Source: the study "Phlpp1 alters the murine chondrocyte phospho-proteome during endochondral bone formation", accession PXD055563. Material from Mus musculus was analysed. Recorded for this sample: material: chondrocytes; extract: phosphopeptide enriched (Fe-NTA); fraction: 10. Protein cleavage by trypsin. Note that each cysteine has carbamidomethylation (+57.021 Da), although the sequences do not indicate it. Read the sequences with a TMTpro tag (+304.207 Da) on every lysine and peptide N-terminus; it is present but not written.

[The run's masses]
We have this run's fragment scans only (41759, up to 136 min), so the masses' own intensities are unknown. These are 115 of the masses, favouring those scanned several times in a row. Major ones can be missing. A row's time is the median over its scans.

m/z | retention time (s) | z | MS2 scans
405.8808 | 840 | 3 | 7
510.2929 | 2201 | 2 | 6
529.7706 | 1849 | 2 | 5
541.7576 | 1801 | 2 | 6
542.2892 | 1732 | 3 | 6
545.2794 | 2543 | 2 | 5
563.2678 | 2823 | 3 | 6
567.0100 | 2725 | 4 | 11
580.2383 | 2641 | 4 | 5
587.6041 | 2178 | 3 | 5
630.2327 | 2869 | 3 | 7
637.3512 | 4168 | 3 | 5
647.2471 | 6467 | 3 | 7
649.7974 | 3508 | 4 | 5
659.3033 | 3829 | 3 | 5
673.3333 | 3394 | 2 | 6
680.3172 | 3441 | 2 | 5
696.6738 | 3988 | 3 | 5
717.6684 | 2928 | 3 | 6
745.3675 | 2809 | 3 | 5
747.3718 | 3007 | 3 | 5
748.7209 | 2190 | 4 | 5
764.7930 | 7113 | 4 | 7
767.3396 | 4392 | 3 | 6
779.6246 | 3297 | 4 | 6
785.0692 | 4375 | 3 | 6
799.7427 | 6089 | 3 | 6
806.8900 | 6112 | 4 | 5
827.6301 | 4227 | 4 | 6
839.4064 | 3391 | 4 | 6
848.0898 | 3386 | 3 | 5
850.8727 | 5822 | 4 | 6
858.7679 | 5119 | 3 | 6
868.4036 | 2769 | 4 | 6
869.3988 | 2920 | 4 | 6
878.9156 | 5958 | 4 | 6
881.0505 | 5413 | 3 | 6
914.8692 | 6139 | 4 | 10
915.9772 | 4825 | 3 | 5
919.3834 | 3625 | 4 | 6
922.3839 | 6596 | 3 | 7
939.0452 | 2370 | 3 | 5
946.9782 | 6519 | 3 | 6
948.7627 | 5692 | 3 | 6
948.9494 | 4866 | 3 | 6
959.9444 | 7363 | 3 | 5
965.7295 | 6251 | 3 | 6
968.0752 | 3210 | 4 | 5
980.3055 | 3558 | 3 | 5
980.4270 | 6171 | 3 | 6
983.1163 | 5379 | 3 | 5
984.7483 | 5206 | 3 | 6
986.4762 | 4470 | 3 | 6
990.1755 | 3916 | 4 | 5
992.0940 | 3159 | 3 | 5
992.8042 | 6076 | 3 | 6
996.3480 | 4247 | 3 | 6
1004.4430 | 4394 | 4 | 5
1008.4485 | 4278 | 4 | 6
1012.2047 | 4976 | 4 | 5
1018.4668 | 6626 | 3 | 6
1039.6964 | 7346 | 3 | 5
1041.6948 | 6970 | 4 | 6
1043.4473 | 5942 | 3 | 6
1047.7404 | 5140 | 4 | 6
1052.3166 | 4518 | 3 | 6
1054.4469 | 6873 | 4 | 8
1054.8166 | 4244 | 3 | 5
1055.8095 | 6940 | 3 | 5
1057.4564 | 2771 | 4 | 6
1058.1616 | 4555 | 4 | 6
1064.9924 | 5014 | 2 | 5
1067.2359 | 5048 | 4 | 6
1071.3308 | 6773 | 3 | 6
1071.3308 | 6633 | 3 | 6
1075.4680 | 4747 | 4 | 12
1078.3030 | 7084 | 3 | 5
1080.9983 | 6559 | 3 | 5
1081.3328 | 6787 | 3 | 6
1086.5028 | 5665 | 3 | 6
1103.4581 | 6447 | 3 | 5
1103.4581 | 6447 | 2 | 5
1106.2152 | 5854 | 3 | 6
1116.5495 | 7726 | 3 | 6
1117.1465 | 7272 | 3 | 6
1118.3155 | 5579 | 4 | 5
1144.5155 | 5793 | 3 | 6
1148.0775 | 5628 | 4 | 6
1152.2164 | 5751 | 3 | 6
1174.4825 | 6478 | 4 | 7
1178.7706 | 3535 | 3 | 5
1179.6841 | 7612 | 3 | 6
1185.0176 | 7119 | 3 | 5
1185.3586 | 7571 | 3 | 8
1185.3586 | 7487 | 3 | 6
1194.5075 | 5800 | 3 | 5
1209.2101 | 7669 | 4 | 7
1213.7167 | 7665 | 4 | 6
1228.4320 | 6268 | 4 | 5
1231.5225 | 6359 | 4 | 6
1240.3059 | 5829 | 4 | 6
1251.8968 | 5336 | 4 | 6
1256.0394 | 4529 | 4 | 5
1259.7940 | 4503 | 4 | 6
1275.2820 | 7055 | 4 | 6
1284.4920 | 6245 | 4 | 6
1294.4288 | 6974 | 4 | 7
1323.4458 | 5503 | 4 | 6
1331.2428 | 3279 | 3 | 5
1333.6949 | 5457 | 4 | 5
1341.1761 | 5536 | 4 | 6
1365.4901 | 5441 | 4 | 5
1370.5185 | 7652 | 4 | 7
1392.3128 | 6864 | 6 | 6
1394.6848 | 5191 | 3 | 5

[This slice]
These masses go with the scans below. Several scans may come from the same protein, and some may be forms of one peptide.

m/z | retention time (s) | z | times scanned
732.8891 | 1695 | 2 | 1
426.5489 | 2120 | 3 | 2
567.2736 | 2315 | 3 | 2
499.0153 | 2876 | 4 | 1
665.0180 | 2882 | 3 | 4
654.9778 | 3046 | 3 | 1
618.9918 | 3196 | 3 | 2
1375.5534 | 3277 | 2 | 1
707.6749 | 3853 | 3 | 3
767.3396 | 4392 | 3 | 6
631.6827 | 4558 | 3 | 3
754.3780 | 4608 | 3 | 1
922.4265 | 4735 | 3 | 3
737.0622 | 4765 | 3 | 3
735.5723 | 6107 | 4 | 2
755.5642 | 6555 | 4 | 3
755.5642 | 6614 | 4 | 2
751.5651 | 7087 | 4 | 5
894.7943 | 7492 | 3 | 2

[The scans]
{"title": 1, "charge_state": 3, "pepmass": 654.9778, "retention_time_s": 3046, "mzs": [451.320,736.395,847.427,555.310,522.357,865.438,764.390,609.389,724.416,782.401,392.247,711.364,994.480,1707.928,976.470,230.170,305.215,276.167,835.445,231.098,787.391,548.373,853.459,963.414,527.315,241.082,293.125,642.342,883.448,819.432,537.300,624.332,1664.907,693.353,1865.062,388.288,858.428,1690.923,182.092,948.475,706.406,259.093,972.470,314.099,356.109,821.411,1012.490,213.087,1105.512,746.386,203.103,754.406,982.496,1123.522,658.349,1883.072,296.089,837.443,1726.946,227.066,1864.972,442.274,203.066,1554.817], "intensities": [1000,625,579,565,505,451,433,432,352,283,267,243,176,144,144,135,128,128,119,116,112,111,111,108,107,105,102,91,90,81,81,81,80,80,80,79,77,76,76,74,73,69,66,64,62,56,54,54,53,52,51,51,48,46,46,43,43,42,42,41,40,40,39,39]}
Identified fragments: 451.32 y1 +K; 522.36 y2 +A; 609.39 y3 +S; 724.42 y4 +D; 853.46 y5 +E; 982.50 y6 +E; 392.25 b1 +S; 555.31 b2 +Y; 642.34 b3 +S; 706.41 y4-H2O; 835.45 y5-H2O; 537.30 b2-H2O; 624.33 b3-H2O; 711.36 b4-H3PO4; 782.40 b5-H3PO4; 883.45 b6-H3PO4; 963.41 b6-H2O; 1012.49 b7-H3PO4; 527.32 a2; 203.07 internal DS; 203.10 internal TE-CO; 213.09 internal TE-H2O; 231.10 internal TE; 241.08 internal EE-H2O; 259.09 internal EE; 305.22 cleaved tag
What it could be: {"SYSS[Phospho]ATEEDSAK": "95%"}
From: Protein SREK1IP1 (Srek1ip1, Q4V9W2)

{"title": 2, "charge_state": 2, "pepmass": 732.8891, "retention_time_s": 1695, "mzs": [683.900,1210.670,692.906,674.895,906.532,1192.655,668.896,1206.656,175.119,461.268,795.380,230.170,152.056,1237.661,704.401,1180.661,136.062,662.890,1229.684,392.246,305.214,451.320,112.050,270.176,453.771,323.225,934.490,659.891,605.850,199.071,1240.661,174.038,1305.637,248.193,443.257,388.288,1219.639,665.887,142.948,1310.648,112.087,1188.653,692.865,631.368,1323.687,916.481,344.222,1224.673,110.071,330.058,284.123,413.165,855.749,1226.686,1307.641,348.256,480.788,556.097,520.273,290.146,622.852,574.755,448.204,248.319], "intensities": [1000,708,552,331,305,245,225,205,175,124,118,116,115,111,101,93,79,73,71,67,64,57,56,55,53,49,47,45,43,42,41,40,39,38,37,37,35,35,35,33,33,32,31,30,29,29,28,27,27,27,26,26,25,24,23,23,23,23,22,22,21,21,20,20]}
Identified fragments: 175.12 y1 +R; 290.15 y2 +D; 906.53 y5 +PSK; 453.77 y5++; 392.25 b1 +S; 461.27 b2-H3PO4; 683.90 p-H3PO4++; 112.09 R-NH3 immonium; 305.21 cleaved tag
What it could be: {"SS[Phospho]PSKDR": "90%"}
From: Probable ATP-dependent RNA helicase DDX23 (Ddx23, D3Z0M9)

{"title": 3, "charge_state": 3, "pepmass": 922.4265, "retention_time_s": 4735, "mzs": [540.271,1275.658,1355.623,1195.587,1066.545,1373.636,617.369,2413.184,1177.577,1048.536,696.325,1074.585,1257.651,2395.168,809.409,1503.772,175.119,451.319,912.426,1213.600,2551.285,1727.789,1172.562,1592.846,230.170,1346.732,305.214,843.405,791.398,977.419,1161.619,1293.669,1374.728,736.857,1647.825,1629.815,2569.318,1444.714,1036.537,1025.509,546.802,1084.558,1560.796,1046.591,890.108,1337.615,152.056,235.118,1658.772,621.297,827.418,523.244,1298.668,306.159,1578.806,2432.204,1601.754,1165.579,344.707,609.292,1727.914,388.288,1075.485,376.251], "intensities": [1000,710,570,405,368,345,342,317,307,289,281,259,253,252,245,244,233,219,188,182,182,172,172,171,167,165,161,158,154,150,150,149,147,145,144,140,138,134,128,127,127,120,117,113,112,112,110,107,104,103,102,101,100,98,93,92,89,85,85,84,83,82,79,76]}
Identified fragments: 175.12 y1 +R; 306.16 y2 +M; 540.27 y4 +PH; 843.41 b5; 1172.56 b8 +SLE; 1373.64 b10 +SN; 736.86 b11++ +V; 1601.75 b12 +E; 1658.77 b13 +G; 523.24 y4-NH3; 609.29 y5-H3PO4; 696.33 y6-H3PO4; 809.41 y7-H3PO4; 1066.55 y10-H3PO4; 1195.59 y11-H3PO4; 617.37 b3-H3PO4; 344.71 b4-H3PO4++; 912.43 b6-H2O; 1025.51 b7-H2O; 1074.59 b8-H3PO4; 1161.62 b9-H3PO4; 621.30 b9-H2O++; 1275.66 b10-H3PO4; 1355.62 b10-H2O; 1374.73 b11-H3PO4; 1503.77 b12-H3PO4; 1560.80 b13-H3PO4; 1647.83 b14-H3PO4; 1727.79 b14-H2O; 235.12 internal PH; 305.21 cleaved tag
What it could be: {"RSS[Phospho]AGSLESNVEGSIISS[Phospho]PHMR": "55%", "RS[Phospho]SAGSLESNVEGSIISS[Phospho]PHMR": "40%"}
The peaks do not settle the modification site.
From: IQ motif and Sec7 domain 1 (Iqsec1, E9PUA3)

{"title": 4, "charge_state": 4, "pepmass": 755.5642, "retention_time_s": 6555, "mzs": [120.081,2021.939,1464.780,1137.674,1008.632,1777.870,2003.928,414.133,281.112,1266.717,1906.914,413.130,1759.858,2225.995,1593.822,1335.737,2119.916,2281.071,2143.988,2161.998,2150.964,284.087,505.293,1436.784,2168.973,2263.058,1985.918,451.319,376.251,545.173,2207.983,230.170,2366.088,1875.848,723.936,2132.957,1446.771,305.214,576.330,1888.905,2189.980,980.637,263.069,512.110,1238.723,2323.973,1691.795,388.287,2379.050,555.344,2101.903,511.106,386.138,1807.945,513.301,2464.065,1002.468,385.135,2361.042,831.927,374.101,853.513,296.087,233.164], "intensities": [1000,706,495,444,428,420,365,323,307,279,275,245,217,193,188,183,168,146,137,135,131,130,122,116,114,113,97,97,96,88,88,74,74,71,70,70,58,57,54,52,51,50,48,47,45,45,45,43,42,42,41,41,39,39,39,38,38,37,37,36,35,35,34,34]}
Identified fragments: 281.11 y2 +FD; 376.25 b1 +A; 505.29 b2 +E; 576.33 b3 +A; 1008.63 b4 +K; 1137.67 b5 +E; 1266.72 b6 +E; 1691.80 b9 +S[Phospho]EE; 1335.74 b7-H3PO4; 1464.78 b8-H3PO4; 1593.82 b9-H3PO4; 1875.85 b11-H3PO4; 2119.92 b13-H3PO4; 2323.97 b15-H3PO4; 980.64 a4; 1238.72 a6; 263.07 internal DM[Oxidation]; 120.08 F immonium; 305.21 cleaved tag
What it could be: {"AEAKEES[Phospho]EES[Phospho]DEDM[Oxidation]GFGLFD": "99%"}
From: Large ribosomal subunit protein uL10 (Rplp0, P14869)

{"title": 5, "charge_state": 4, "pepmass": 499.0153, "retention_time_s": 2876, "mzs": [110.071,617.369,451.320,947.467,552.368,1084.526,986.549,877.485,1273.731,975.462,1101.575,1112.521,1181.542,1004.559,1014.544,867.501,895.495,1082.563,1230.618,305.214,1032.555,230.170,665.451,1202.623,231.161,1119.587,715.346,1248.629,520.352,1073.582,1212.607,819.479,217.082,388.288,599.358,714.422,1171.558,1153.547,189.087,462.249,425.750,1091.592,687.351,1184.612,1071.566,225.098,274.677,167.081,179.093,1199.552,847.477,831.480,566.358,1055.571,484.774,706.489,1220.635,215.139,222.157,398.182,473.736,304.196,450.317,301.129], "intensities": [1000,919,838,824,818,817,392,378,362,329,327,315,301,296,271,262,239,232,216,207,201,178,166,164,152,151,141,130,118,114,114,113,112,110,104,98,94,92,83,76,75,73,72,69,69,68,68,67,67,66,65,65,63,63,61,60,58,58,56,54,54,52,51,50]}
Identified fragments: 451.32 y1 +K; 552.37 y2 +T; 665.45 y3 +L; 231.16 b1++ +R; 274.68 b2++ +S; 715.35 b3 +S[Phospho]; 975.46 b5 +PY; 1112.52 b6 +H; 1199.55 b7 +S; 617.37 b3-H3PO4; 714.42 b4-H3PO4; 877.49 b5-H3PO4; 1014.54 b6-H3PO4; 1101.58 b7-H3PO4; 1181.54 b7-H2O; 1230.62 b8-H3PO4; 520.35 a2; 687.35 a3; 947.47 a5; 1084.53 a6; 1171.56 a7; 189.09 internal SE-CO; 215.14 internal LT; 217.08 internal SE; 225.10 internal HS; 301.13 internal YH; 398.18 internal PYH; 110.07 H immonium; 305.21 cleaved tag
What it could be: {"RSS[Phospho]PYHSELTK": "90%", "RS[Phospho]SPYHSELTK": "5%"}
The peaks do not settle the modification site.
From: Protein SREK1IP1 (Srek1ip1, Q4V9W2)

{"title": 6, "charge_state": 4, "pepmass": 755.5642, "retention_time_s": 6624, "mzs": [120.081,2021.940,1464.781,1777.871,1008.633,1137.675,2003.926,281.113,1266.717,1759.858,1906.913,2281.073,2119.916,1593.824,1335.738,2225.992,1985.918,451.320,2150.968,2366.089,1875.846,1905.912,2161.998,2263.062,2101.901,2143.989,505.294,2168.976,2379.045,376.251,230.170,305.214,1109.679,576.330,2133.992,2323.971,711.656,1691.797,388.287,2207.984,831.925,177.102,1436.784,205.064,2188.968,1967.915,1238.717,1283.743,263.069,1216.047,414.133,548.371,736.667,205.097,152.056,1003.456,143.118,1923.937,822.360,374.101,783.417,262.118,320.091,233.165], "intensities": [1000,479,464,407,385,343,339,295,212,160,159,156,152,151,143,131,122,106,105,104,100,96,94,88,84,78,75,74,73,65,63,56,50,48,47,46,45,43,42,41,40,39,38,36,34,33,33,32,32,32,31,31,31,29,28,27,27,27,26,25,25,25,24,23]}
Same precursor as scan 4. Shared peaks include that scan's b1, b2, b3, b4, b5, b6, b9 and y2.
Identified fragments: 281.11 y2 +FD; 376.25 b1 +A; 505.29 b2 +E; 576.33 b3 +A; 1008.63 b4 +K; 1137.68 b5 +E; 1266.72 b6 +E; 1691.80 b9 +S[Phospho]EE; 1335.74 b7-H3PO4; 1464.78 b8-H3PO4; 1593.82 b9-H3PO4; 1875.85 b11-H3PO4; 2119.92 b13-H3PO4; 2323.97 b15-H3PO4; 1109.68 a5; 1238.72 a6; 177.10 internal GF-CO; 205.06 internal M[Oxidation]G; 205.10 internal GF; 262.12 internal GFG; 263.07 internal DM[Oxidation]; 320.09 internal DM[Oxidation]G; 120.08 F immonium; 305.21 cleaved tag
What it could be: {"AEAKEES[Phospho]EES[Phospho]DEDM[Oxidation]GFGLFD": "99%"}
From: Large ribosomal subunit protein uL10 (Rplp0, P14869)

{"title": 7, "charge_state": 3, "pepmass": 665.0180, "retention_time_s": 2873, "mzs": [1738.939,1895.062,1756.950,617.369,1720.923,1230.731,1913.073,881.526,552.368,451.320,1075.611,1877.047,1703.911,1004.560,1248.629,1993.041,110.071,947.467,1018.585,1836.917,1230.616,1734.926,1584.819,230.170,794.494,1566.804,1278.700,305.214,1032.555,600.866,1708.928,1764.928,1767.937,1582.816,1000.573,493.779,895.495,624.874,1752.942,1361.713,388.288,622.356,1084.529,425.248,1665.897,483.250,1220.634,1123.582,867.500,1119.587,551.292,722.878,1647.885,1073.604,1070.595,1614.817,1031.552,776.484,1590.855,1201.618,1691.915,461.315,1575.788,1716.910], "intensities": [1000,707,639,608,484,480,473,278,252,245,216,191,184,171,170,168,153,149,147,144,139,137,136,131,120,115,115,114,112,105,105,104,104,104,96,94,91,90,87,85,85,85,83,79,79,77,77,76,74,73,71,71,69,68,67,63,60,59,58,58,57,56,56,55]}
Identified fragments: 451.32 y1 +K; 552.37 y2 +T; 794.49 y4 +EL; 881.53 y5 +S; 1018.59 y6 +H; 1278.70 y8 +PY; 461.32 b1 +R; 776.48 y4-H2O; 1000.57 y6-H2O; 617.37 b3-H3PO4; 551.29 b7-H3PO4++; 1230.62 b8-H3PO4; 722.88 b10-H3PO4++; 1993.04 p; 110.07 H immonium; 305.21 cleaved tag
What it could be: {"RSS[Phospho]PYHSELTK": "80%", "RS[Phospho]SPYHSELTK": "15%"}
The peaks do not settle the modification site.
From: Protein SREK1IP1 (Srek1ip1, Q4V9W2)

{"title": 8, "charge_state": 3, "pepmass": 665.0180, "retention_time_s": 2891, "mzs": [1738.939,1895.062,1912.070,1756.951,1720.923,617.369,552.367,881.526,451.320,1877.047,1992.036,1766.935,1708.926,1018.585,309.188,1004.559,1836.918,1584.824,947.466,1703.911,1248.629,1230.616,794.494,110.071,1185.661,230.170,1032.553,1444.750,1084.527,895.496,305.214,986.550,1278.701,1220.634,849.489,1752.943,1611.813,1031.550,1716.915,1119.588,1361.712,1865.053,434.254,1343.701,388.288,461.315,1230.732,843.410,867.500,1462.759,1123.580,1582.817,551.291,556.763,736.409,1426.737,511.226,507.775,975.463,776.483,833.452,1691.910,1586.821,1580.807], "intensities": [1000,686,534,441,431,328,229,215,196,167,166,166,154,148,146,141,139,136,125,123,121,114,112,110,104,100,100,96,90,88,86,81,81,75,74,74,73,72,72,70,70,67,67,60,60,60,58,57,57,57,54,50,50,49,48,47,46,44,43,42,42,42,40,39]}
The same neutral mass as scan 5, at another charge and at about the same time. Shared peaks include scan 5's b5, y1 and y2.
Identified fragments: 451.32 y1 +K; 552.37 y2 +T; 794.49 y4 +EL; 881.53 y5 +S; 1018.59 y6 +H; 1278.70 y8 +PY; 461.32 b1 +R; 975.46 b5; 556.76 b6++ +H; 776.48 y4-H2O; 617.37 b3-H3PO4; 309.19 b3-H3PO4++; 507.78 b6-H3PO4++; 551.29 b7-H3PO4++; 1230.62 b8-H3PO4; 1343.70 b9-H3PO4; 1444.75 b10-H3PO4; 947.47 a5; 110.07 H immonium; 305.21 cleaved tag
What it could be: {"RSS[Phospho]PYHSELTK": "85%", "RS[Phospho]SPYHSELTK": "15%"}
The peaks do not settle the modification site.
From: Protein SREK1IP1 (Srek1ip1, Q4V9W2)

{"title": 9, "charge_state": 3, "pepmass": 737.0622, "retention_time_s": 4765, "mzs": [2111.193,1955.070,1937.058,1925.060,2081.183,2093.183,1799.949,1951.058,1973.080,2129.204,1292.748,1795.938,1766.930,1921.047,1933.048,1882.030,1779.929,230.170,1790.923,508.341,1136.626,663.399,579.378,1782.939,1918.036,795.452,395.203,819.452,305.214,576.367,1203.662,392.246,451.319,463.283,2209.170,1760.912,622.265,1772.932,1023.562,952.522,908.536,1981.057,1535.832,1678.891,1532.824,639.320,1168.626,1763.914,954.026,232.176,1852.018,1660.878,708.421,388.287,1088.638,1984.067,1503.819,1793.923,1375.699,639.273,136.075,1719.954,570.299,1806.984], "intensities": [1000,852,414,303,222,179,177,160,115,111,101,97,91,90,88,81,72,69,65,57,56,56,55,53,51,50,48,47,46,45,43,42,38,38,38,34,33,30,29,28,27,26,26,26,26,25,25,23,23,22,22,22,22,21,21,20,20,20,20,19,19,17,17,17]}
Identified fragments: 451.32 y1 +K; 508.34 y2 +G; 579.38 y3 +A; 708.42 y4 +E; 795.45 y5 +S; 908.54 y6 +L; 1023.56 y7 +D; 1292.75 y9 +LR; 392.25 b1 +S; 463.28 b2 +A; 576.37 b3 +L; 663.40 b4 +S; 1535.83 y12-H3PO4; 1719.95 y14-H3PO4; 819.45 b6-H3PO4; 1088.64 b8-H3PO4; 1203.66 b9-H3PO4; 1532.82 b12-H3PO4; 1660.88 b14-H3PO4; 2209.17 p; 305.21 cleaved tag
What it could be: {"SALSSS[Phospho]LRDLSEAGK": "60%", "SALSS[Phospho]SLRDLSEAGK": "40%"}
The peaks do not settle the modification site.
From: IQ motif and SEC7 domain-containing protein 1 (Iqsec1, Q8R0S2)

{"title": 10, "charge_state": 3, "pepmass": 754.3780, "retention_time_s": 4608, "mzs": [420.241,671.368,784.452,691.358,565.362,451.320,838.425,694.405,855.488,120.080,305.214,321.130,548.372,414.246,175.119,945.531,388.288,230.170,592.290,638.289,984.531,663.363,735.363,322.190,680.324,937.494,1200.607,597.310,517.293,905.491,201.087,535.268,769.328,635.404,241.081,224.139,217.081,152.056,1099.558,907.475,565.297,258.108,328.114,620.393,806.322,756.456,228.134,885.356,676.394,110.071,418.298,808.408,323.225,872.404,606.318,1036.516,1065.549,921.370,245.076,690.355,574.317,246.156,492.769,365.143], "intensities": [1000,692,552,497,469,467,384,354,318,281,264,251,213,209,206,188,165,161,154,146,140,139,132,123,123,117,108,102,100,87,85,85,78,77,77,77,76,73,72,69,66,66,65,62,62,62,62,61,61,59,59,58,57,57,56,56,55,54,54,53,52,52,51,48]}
Identified fragments: 451.32 y1 +K; 565.36 y2 +N; 694.41 y3 +E; 420.24 b1 +D; 517.29 b2 +P; 671.37 b4 +PG; 784.45 b5 +L; 855.49 b6 +A; 984.53 b7 +E; 1099.56 b8 +D; 1200.61 b9 +T; 676.39 y3-H2O; 690.36 y10-H3PO4++; 756.46 a5; 201.09 internal AE; 217.08 internal DT; 245.08 internal ED; 565.30 internal PPGLAE; 305.21 cleaved tag
What it could be: {"DPPGLAEDTSS[Phospho]LENK": "50%", "DPPGLAEDTS[Phospho]SLENK": "45%"}
The peaks do not settle the modification site.
From: SH3 domain and tetratricopeptide repeat-containing protein 2 (Sh3tc2, Q80VA5)

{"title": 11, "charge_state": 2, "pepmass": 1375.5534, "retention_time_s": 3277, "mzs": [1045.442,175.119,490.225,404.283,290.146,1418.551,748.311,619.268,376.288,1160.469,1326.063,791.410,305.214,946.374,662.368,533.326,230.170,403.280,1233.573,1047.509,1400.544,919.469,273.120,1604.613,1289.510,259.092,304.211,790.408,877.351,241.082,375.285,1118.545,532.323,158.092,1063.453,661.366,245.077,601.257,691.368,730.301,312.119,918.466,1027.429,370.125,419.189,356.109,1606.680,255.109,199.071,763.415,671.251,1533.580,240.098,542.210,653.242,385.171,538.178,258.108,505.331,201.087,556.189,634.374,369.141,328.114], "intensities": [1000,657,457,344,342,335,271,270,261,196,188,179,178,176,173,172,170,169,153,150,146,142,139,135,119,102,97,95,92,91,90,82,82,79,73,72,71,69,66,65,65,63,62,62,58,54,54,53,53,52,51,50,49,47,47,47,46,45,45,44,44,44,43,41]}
Identified fragments: 175.12 y1 +R; 290.15 y2 +D; 419.19 y3 +E; 490.23 y4 +A; 619.27 y5 +E; 748.31 y6 +E; 877.35 y7 +E; 404.28 b1 +V; 533.33 b2 +E; 662.37 b3 +E; 791.41 b4 +E; 919.47 b5 +Q; 158.09 y1-NH3; 273.12 y2-NH3; 601.26 y5-H2O; 730.30 y6-H2O; 946.37 y8-H3PO4; 1045.44 y9-H3PO4; 1160.47 y10-H3PO4; 1289.51 y11-H3PO4; 1418.55 y12-H3PO4; 1533.58 y13-H3PO4; 1604.61 y14-H3PO4; 376.29 a1; 505.33 a2; 634.37 a3; 763.42 a4; 201.09 internal EA; 240.10 internal EQ-H2O; 241.08 internal EE-H2O; 245.08 internal DE; 258.11 internal EQ; 259.09 internal EE; 305.21 cleaved tag
What it could be: {"VEEEQEADEEDVS[Phospho]EEEAEDR": "99%"}
From: Thioredoxin-related transmembrane protein 1 (Tmx1, Q8VBT0)

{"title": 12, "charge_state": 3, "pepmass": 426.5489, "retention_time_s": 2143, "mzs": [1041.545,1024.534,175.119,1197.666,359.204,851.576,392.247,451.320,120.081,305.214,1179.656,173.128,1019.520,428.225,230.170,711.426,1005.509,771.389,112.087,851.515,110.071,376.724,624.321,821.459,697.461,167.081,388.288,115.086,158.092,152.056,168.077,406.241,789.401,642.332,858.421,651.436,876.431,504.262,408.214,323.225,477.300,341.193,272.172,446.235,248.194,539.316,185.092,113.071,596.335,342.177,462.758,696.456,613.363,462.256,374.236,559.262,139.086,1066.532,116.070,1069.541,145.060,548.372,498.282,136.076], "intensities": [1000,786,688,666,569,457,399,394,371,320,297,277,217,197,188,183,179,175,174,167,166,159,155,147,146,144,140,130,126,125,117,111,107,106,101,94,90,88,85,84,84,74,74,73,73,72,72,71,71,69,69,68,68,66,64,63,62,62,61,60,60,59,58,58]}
Identified fragments: 175.12 y1 +R; 359.20 y3 +PS; 392.25 b1 +S; 539.32 b2 +F; 596.34 b3 +G; 376.72 b4++ +R; 158.09 y1-NH3; 341.19 y3-H2O; 342.18 y3-NH3; 428.23 y4-H3PO4; 821.46 b5-H3PO4; 112.09 R-NH3 immonium; 120.08 F immonium; 305.21 cleaved tag
What it could be: {"SFGRS[Phospho]PSR": "99%"}
From: Zinc finger, C3H1-type containing (Zfc3h1, B2RT41)

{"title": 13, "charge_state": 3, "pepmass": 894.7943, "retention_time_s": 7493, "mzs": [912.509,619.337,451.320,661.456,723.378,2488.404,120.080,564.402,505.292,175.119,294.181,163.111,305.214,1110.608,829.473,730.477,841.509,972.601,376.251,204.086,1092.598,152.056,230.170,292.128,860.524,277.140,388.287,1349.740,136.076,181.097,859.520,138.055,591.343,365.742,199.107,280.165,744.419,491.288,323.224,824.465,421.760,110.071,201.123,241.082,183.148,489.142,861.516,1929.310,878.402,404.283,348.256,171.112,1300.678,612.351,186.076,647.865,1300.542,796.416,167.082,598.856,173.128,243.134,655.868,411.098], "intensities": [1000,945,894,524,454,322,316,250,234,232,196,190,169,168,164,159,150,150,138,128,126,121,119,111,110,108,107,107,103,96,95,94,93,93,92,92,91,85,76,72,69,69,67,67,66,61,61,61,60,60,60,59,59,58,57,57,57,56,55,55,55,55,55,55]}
Identified fragments: 451.32 y1 +K; 564.40 y2 +L; 661.46 y3 +P; 376.25 b1 +A; 505.29 b2 +E; 619.34 b3 +N; 829.47 b5 +PL; 730.48 y4-H3PO4; 365.74 y4-H3PO4++; 859.52 y5-H3PO4; 972.60 y6-H3PO4; 912.51 b6-H3PO4; 1110.61 b8-H3PO4; 348.26 a1; 591.34 a3; 171.11 internal PT-CO; 173.13 internal LS-CO; 181.10 internal PT-H2O; 199.11 internal PT; 201.12 internal LS; 243.13 internal LE; 292.13 internal SGF; 120.08 F immonium; 305.21 cleaved tag
What it could be: {"AENPLT[Phospho]PTLSGFLES[Phospho]PLK": "95%"}
From: Methylcytosine dioxygenase TET3 (Tet3, Q8BG87)

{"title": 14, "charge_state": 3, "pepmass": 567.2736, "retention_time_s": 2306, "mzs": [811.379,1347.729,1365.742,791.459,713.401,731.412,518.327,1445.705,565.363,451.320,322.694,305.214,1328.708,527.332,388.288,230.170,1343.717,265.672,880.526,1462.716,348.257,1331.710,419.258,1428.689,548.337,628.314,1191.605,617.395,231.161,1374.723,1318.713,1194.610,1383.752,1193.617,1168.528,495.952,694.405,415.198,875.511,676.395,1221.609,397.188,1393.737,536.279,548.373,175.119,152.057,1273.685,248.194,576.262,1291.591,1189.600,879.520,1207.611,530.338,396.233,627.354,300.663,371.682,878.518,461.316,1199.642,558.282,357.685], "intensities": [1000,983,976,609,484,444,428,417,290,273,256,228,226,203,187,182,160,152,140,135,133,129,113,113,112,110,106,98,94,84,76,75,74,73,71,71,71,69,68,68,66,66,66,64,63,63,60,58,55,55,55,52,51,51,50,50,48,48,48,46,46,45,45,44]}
Identified fragments: 451.32 y1 +K; 565.36 y2 +N; 694.41 y3 +E; 791.46 y4 +P; 396.23 y4++; 461.32 b1 +R; 231.16 b1++; 628.31 b2 +S[Phospho]; 371.68 b3++ +N; 548.34 y2-NH3; 676.40 y3-H2O; 530.34 b2-H3PO4; 265.67 b2-H3PO4++; 322.69 b3-H3PO4++; 811.38 b4-H3PO4; 576.26 b7-H3PO4++; 305.21 cleaved tag
What it could be: {"RS[Phospho]NS[Phospho]PENK": "99%"}
From: WW domain-containing adapter protein with coiled-coil (Wac, Q924H7)

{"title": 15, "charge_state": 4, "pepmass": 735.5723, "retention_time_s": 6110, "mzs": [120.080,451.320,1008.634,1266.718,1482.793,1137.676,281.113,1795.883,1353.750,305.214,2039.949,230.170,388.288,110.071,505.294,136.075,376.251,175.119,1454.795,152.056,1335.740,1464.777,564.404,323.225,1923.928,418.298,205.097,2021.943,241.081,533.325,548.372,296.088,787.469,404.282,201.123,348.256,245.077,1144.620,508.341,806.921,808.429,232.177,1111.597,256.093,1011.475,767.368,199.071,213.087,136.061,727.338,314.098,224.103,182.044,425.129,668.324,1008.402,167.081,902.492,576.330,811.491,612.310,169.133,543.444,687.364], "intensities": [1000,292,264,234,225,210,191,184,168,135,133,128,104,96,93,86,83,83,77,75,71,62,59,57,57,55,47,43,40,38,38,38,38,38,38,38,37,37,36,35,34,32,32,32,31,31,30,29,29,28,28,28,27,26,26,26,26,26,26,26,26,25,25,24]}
Against scan 4, this peptide measures about 79.97 Da lighter. The peaks in common include that scan's b1, b2, b3, b4, b5, b6 and y2.
Identified fragments: 281.11 y2 +FD; 376.25 b1 +A; 505.29 b2 +E; 576.33 b3 +A; 1008.63 b4 +K; 1137.68 b5 +E; 1266.72 b6 +E; 1353.75 b7 +S; 1482.79 b8 +E; 1335.74 b7-H2O; 1464.78 b8-H2O; 1795.88 b11-H3PO4; 2039.95 b13-H3PO4; 348.26 a1; 1454.80 a8; 205.10 internal GF; 245.08 internal DE; 120.08 F immonium; 305.21 cleaved tag
What it could be: {"AEAKEESEES[Phospho]DEDM[Oxidation]GFGLFD": "95%", "AEAKEES[Phospho]EESDEDM[Oxidation]GFGLFD": "5%"}
The peaks do not settle the modification site.
From: Large ribosomal subunit protein uL10 (Rplp0, P14869)

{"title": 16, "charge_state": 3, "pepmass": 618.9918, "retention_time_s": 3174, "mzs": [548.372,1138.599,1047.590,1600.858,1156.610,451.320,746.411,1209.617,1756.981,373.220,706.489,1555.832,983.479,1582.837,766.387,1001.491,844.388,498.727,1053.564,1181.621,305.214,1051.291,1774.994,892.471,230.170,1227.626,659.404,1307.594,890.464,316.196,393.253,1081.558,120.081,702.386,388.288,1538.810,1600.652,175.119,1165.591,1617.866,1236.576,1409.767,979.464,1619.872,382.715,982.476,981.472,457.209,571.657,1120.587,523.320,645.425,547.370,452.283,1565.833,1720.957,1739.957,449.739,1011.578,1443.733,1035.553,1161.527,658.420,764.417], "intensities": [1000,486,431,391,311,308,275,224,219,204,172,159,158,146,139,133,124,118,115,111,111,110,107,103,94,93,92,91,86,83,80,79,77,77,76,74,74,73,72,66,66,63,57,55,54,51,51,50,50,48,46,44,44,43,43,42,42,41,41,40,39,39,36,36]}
Identified fragments: 451.32 y1 +K; 548.37 y2 +P; 1011.58 y6; 844.39 b4; 1307.59 b8; 658.42 y3-H2O; 659.40 y3-NH3; 316.20 b3-H3PO4++; 746.41 b4-H3PO4; 457.21 b5-H2O++; 1081.56 b7-H3PO4; 1161.53 b7-H2O; 1209.62 b8-H3PO4; 120.08 F immonium; 305.21 cleaved tag
What it could be: {"RTS[Phospho]DSTFQPK": "45%", "RT[Phospho]SDSTFQPK": "45%"}
The peaks do not settle the modification site.
From: Protein prune homolog 2 (Prune2, Q52KR3)

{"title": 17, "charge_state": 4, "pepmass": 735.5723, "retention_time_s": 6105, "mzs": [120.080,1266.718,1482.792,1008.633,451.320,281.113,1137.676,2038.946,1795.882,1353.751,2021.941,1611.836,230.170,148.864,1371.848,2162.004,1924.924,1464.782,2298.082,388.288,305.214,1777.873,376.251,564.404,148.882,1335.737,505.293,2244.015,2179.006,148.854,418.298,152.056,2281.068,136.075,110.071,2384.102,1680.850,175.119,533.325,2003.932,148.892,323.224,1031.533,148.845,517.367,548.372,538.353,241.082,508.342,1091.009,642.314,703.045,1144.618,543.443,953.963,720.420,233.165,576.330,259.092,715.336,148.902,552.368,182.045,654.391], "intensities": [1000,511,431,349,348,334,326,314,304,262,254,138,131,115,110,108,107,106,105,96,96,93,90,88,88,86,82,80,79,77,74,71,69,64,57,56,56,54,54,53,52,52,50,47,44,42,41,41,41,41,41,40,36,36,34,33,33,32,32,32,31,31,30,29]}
Same precursor as scan 15 and at about the same time. Recurring here: that scan's b2, b3, b4, b5, b6, b7, b8 and y2.
Identified fragments: 281.11 y2 +FD; 376.25 b1 +A; 505.29 b2 +E; 576.33 b3 +A; 1008.63 b4 +K; 1137.68 b5 +E; 1266.72 b6 +E; 1353.75 b7 +S; 1482.79 b8 +E; 1611.84 b9 +E; 1335.74 b7-H2O; 1464.78 b8-H2O; 1680.85 b10-H3PO4; 1795.88 b11-H3PO4; 1924.92 b12-H3PO4; 2244.02 b15-H3PO4; 241.08 internal EE-H2O; 259.09 internal EE; 120.08 F immonium; 305.21 cleaved tag
What it could be: {"AEAKEESEES[Phospho]DEDM[Oxidation]GFGLFD": "99%"}
From: Large ribosomal subunit protein uL10 (Rplp0, P14869)

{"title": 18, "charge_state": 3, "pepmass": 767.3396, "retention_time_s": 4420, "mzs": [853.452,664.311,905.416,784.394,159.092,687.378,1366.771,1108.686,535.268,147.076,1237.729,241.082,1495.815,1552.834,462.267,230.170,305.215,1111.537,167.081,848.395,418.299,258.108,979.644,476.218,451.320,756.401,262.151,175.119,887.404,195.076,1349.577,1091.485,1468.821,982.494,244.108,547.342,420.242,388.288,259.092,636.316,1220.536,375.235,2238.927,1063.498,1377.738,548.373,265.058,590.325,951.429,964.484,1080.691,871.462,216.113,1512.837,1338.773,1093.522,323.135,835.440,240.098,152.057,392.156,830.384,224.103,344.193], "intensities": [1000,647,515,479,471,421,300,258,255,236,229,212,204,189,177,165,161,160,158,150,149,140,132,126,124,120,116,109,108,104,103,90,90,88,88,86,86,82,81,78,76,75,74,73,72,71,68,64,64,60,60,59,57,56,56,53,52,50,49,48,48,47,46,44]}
Identified fragments: 175.12 y1 +R; 262.15 y2 +S; 375.24 y3 +I; 462.27 y4 +S; 590.33 y5 +Q; 687.38 y6 +P; 344.19 y6++; 951.43 y8 +PS[Phospho]; 476.22 y8++; 420.24 b1 +D; 535.27 b2 +D; 664.31 b3 +E; 848.40 b5 +PS; 905.42 b6 +G; 1220.54 b8 +WE; 1349.58 b9 +E; 756.40 y7-H3PO4; 853.45 y8-H3PO4; 982.49 y9-H3PO4; 1111.54 y10-H3PO4; 830.38 b5-H2O; 887.40 b6-H2O; 636.32 a3; 216.11 internal GW-CO; 241.08 internal EE-H2O; 244.11 internal GW; 259.09 internal EE; 265.06 internal PS[Phospho]; 159.09 W immonium; 305.22 cleaved tag
What it could be: {"DDEPSGWEEPS[Phospho]PQSISR": "99%"}
From: Trinucleotide repeat-containing gene 6B protein (Tnrc6b, Q8BKI2)

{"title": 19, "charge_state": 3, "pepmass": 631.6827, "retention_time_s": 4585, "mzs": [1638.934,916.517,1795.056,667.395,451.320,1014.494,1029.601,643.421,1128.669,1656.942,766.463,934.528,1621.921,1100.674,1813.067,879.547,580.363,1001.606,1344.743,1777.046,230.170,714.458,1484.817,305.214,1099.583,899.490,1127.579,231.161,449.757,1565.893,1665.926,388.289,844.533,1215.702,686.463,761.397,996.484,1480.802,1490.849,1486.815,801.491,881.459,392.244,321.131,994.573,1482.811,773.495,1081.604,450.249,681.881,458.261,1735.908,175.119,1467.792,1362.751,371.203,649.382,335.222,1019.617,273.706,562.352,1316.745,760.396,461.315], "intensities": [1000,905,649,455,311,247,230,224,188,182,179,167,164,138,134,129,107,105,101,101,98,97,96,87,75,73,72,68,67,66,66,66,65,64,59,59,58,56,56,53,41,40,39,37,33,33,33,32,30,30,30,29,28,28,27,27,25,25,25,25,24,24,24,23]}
Identified fragments: 451.32 y1 +K; 580.36 y2 +E; 667.40 y3 +S; 766.46 y4 +V; 879.55 y5 +I; 994.57 y6 +D; 1081.60 y7 +S; 461.32 b1 +R; 231.16 b1++; 371.20 b3++ +LS[Phospho]; 1014.49 b6 +ASD; 1127.58 b7 +I; 562.35 y2-H2O; 649.38 y3-H2O; 643.42 b3-H3PO4; 714.46 b4-H3PO4; 801.49 b5-H3PO4; 881.46 b5-H2O; 916.52 b6-H3PO4; 996.48 b6-H2O; 1029.60 b7-H3PO4; 1128.67 b8-H3PO4; 1215.70 b9-H3PO4; 1344.74 b10-H3PO4; 1099.58 a7; 305.21 cleaved tag
What it could be: {"RLS[Phospho]ASDIVSEK": "99%"}
From: Zinc finger, C3H1-type containing (Zfc3h1, B2RT41)

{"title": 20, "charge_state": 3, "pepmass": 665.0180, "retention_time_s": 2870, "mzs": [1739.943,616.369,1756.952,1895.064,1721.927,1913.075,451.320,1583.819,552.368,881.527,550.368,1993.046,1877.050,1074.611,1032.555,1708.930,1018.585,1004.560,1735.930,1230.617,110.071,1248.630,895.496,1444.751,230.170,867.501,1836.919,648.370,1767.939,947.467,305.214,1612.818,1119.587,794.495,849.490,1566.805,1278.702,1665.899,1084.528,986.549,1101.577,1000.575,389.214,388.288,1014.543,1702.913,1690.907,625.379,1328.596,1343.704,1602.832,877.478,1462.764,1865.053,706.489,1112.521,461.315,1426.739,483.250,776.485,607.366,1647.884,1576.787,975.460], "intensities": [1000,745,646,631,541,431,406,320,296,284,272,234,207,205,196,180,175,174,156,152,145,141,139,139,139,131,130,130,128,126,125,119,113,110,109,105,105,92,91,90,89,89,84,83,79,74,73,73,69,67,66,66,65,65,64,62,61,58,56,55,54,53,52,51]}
Same precursor as scan 8 and at about the same time. Recurring here: that scan's b1, b5, y1, y2, y4, y5, y6 and y8.
Identified fragments: 451.32 y1 +K; 552.37 y2 +T; 794.50 y4 +EL; 881.53 y5 +S; 1018.59 y6 +H; 1278.70 y8 +PY; 461.32 b1 +R; 975.46 b5; 1112.52 b6 +H; 1328.60 b8 +SE; 776.49 y4-H2O; 1000.58 y6-H2O; 877.48 b5-H3PO4; 1014.54 b6-H3PO4; 1101.58 b7-H3PO4; 1230.62 b8-H3PO4; 1343.70 b9-H3PO4; 1444.75 b10-H3PO4; 947.47 a5; 1084.53 a6; 1993.05 p; 110.07 H immonium; 305.21 cleaved tag
What it could be: {"RSS[Phospho]PYHSELTK": "60%", "RS[Phospho]SPYHSELTK": "35%"}
The peaks do not settle the modification site.
From: Protein SREK1IP1 (Srek1ip1, Q4V9W2)

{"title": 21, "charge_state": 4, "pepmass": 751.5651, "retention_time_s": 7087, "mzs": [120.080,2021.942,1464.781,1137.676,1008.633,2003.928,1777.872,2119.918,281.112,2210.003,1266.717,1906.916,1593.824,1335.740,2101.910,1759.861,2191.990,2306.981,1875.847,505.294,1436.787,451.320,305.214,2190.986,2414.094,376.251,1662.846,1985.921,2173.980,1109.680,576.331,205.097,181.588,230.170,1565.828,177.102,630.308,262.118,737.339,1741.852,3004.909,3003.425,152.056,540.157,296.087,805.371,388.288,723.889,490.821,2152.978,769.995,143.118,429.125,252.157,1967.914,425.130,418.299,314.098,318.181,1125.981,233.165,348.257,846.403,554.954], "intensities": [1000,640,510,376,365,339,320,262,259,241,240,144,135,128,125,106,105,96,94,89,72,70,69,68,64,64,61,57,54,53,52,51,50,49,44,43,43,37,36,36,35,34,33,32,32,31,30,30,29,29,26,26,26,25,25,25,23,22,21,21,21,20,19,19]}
Against scan 4, this peptide measures about 16.00 Da lighter. Shared peaks include that scan's b1, b2, b3, b4, b5, b6 and y2.
Identified fragments: 281.11 y2 +FD; 376.25 b1 +A; 505.29 b2 +E; 576.33 b3 +A; 1008.63 b4 +K; 1137.68 b5 +E; 1266.72 b6 +E; 846.40 b9++ +S[Phospho]EE; 1335.74 b7-H3PO4; 1464.78 b8-H3PO4; 1593.82 b9-H3PO4; 1875.85 b11-H3PO4; 2119.92 b13-H3PO4; 1125.98 b14-H3PO4++; 348.26 a1; 1109.68 a5; 177.10 internal GF-CO; 205.10 internal GF; 262.12 internal GFG; 318.18 internal FGL; 120.08 F immonium; 305.21 cleaved tag
What it could be: {"AEAKEES[Phospho]EES[Phospho]DEDMGFGLFD": "99%"}
From: Large ribosomal subunit protein uL10 (Rplp0, P14869)

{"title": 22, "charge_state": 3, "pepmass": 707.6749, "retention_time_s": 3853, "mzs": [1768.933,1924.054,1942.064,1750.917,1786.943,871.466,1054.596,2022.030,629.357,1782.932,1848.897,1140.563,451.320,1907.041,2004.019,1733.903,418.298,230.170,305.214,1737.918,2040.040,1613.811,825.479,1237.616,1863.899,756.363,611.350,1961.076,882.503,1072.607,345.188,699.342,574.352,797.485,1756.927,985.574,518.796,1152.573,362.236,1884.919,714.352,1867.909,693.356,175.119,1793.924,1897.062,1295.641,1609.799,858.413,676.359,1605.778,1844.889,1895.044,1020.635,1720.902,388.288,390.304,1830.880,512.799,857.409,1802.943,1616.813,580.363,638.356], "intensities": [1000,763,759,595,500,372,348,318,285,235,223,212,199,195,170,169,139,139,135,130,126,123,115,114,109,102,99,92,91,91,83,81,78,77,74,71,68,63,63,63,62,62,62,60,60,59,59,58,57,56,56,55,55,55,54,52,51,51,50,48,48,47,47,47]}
Identified fragments: 451.32 y1 +K; 611.35 y2 +C; 871.47 y4 +PY; 418.30 b1 +L; 676.36 y9-H3PO4++; 574.35 b3-H3PO4; 985.57 b7-H3PO4; 1152.57 b8-H3PO4; 390.30 a1; 305.21 cleaved tag
What it could be: {"LSS[Phospho]TGPRS[Phospho]PYCK": "60%", "LS[Phospho]STGPRS[Phospho]PYCK": "25%"}
The peaks do not settle the modification site.
From: ATPase family AAA domain-containing protein 2 (Atad2, G3X963)

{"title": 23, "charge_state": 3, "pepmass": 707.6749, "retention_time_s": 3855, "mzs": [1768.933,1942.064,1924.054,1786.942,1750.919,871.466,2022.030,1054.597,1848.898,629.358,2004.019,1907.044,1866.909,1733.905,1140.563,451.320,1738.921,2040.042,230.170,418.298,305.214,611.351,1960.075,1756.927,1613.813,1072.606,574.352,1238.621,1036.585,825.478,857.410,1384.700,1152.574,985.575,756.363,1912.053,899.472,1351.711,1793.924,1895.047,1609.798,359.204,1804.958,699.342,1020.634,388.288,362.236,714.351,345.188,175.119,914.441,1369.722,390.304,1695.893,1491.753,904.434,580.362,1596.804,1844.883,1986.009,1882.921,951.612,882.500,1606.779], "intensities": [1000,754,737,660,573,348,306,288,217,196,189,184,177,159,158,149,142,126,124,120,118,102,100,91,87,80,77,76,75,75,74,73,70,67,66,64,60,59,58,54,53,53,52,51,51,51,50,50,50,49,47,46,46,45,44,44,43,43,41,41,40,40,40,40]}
Identified fragments: 451.32 y1 +K; 611.35 y2 +C; 871.47 y4 +PY; 418.30 b1 +L; 1351.71 y9-H3PO4; 574.35 b3-H3PO4; 985.58 b7-H3PO4; 1152.57 b8-H3PO4; 390.30 a1; 305.21 cleaved tag
What it could be: {"LSS[Phospho]TGPRS[Phospho]PYCK": "50%", "LS[Phospho]STGPRS[Phospho]PYCK": "30%"}
The peaks do not settle the modification site.
From: ATPase family AAA domain-containing protein 2 (Atad2, G3X963)

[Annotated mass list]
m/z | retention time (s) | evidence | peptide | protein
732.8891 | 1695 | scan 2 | SS[Phospho]PSKDR | Ddx23
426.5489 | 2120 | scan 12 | SFGRS[Phospho]PSR | Zfc3h1
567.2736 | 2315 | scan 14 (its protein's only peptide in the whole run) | RS[Phospho]NS[Phospho]PENK | Wac (rests on one peptide)
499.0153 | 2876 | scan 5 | RSS[Phospho]PYHSELTK (site uncertain) | Srek1ip1
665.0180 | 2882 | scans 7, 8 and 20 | RSS[Phospho]PYHSELTK (site uncertain) | Srek1ip1
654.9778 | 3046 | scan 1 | SYSS[Phospho]ATEEDSAK | Srek1ip1
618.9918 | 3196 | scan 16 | RTS[Phospho]DSTFQPK (site uncertain) | Prune2
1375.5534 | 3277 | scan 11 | VEEEQEADEEDVS[Phospho]EEEAEDR | Tmx1
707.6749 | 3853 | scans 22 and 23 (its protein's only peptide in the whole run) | LSS[Phospho]TGPRS[Phospho]PYCK (site uncertain) | Atad2 (rests on one peptide)
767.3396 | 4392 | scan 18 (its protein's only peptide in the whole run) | DDEPSGWEEPS[Phospho]PQSISR | Tnrc6b (rests on one peptide)
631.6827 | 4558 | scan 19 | RLS[Phospho]ASDIVSEK | Zfc3h1
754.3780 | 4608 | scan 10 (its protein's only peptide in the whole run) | DPPGLAEDTSS[Phospho]LENK (site uncertain) | Sh3tc2 (rests on one peptide)
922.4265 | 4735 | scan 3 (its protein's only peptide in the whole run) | RSS[Phospho]AGSLESNVEGSIISS[Phospho]PHMR (site uncertain) | Iqsec1 (rests on one peptide)
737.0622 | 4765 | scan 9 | SALSSS[Phospho]LRDLSEAGK (site uncertain) | Iqsec1
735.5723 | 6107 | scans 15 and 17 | AEAKEESEES[Phospho]DEDM[Oxidation]GFGLFD | Rplp0
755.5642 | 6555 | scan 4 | AEAKEES[Phospho]EES[Phospho]DEDM[Oxidation]GFGLFD | Rplp0
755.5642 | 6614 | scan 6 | AEAKEES[Phospho]EES[Phospho]DEDM[Oxidation]GFGLFD | Rplp0
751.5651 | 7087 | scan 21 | AEAKEES[Phospho]EES[Phospho]DEDMGFGLFD | Rplp0
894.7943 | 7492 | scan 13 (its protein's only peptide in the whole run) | AENPLT[Phospho]PTLSGFLES[Phospho]PLK | Tet3 (rests on one peptide)

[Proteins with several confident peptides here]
- Scans 1, 5, 7, 8 and 20: 2 peptides of Protein SREK1IP1 (Srek1ip1, Q4V9W2). These scans cover residues 94-105 and 142-152 of its 153 residues.
- Scans 12 and 19: 2 peptides of Zinc finger, C3H1-type containing (Zfc3h1, B2RT41). These scans cover residues 206-213 and 354-364 of its 1992 residues.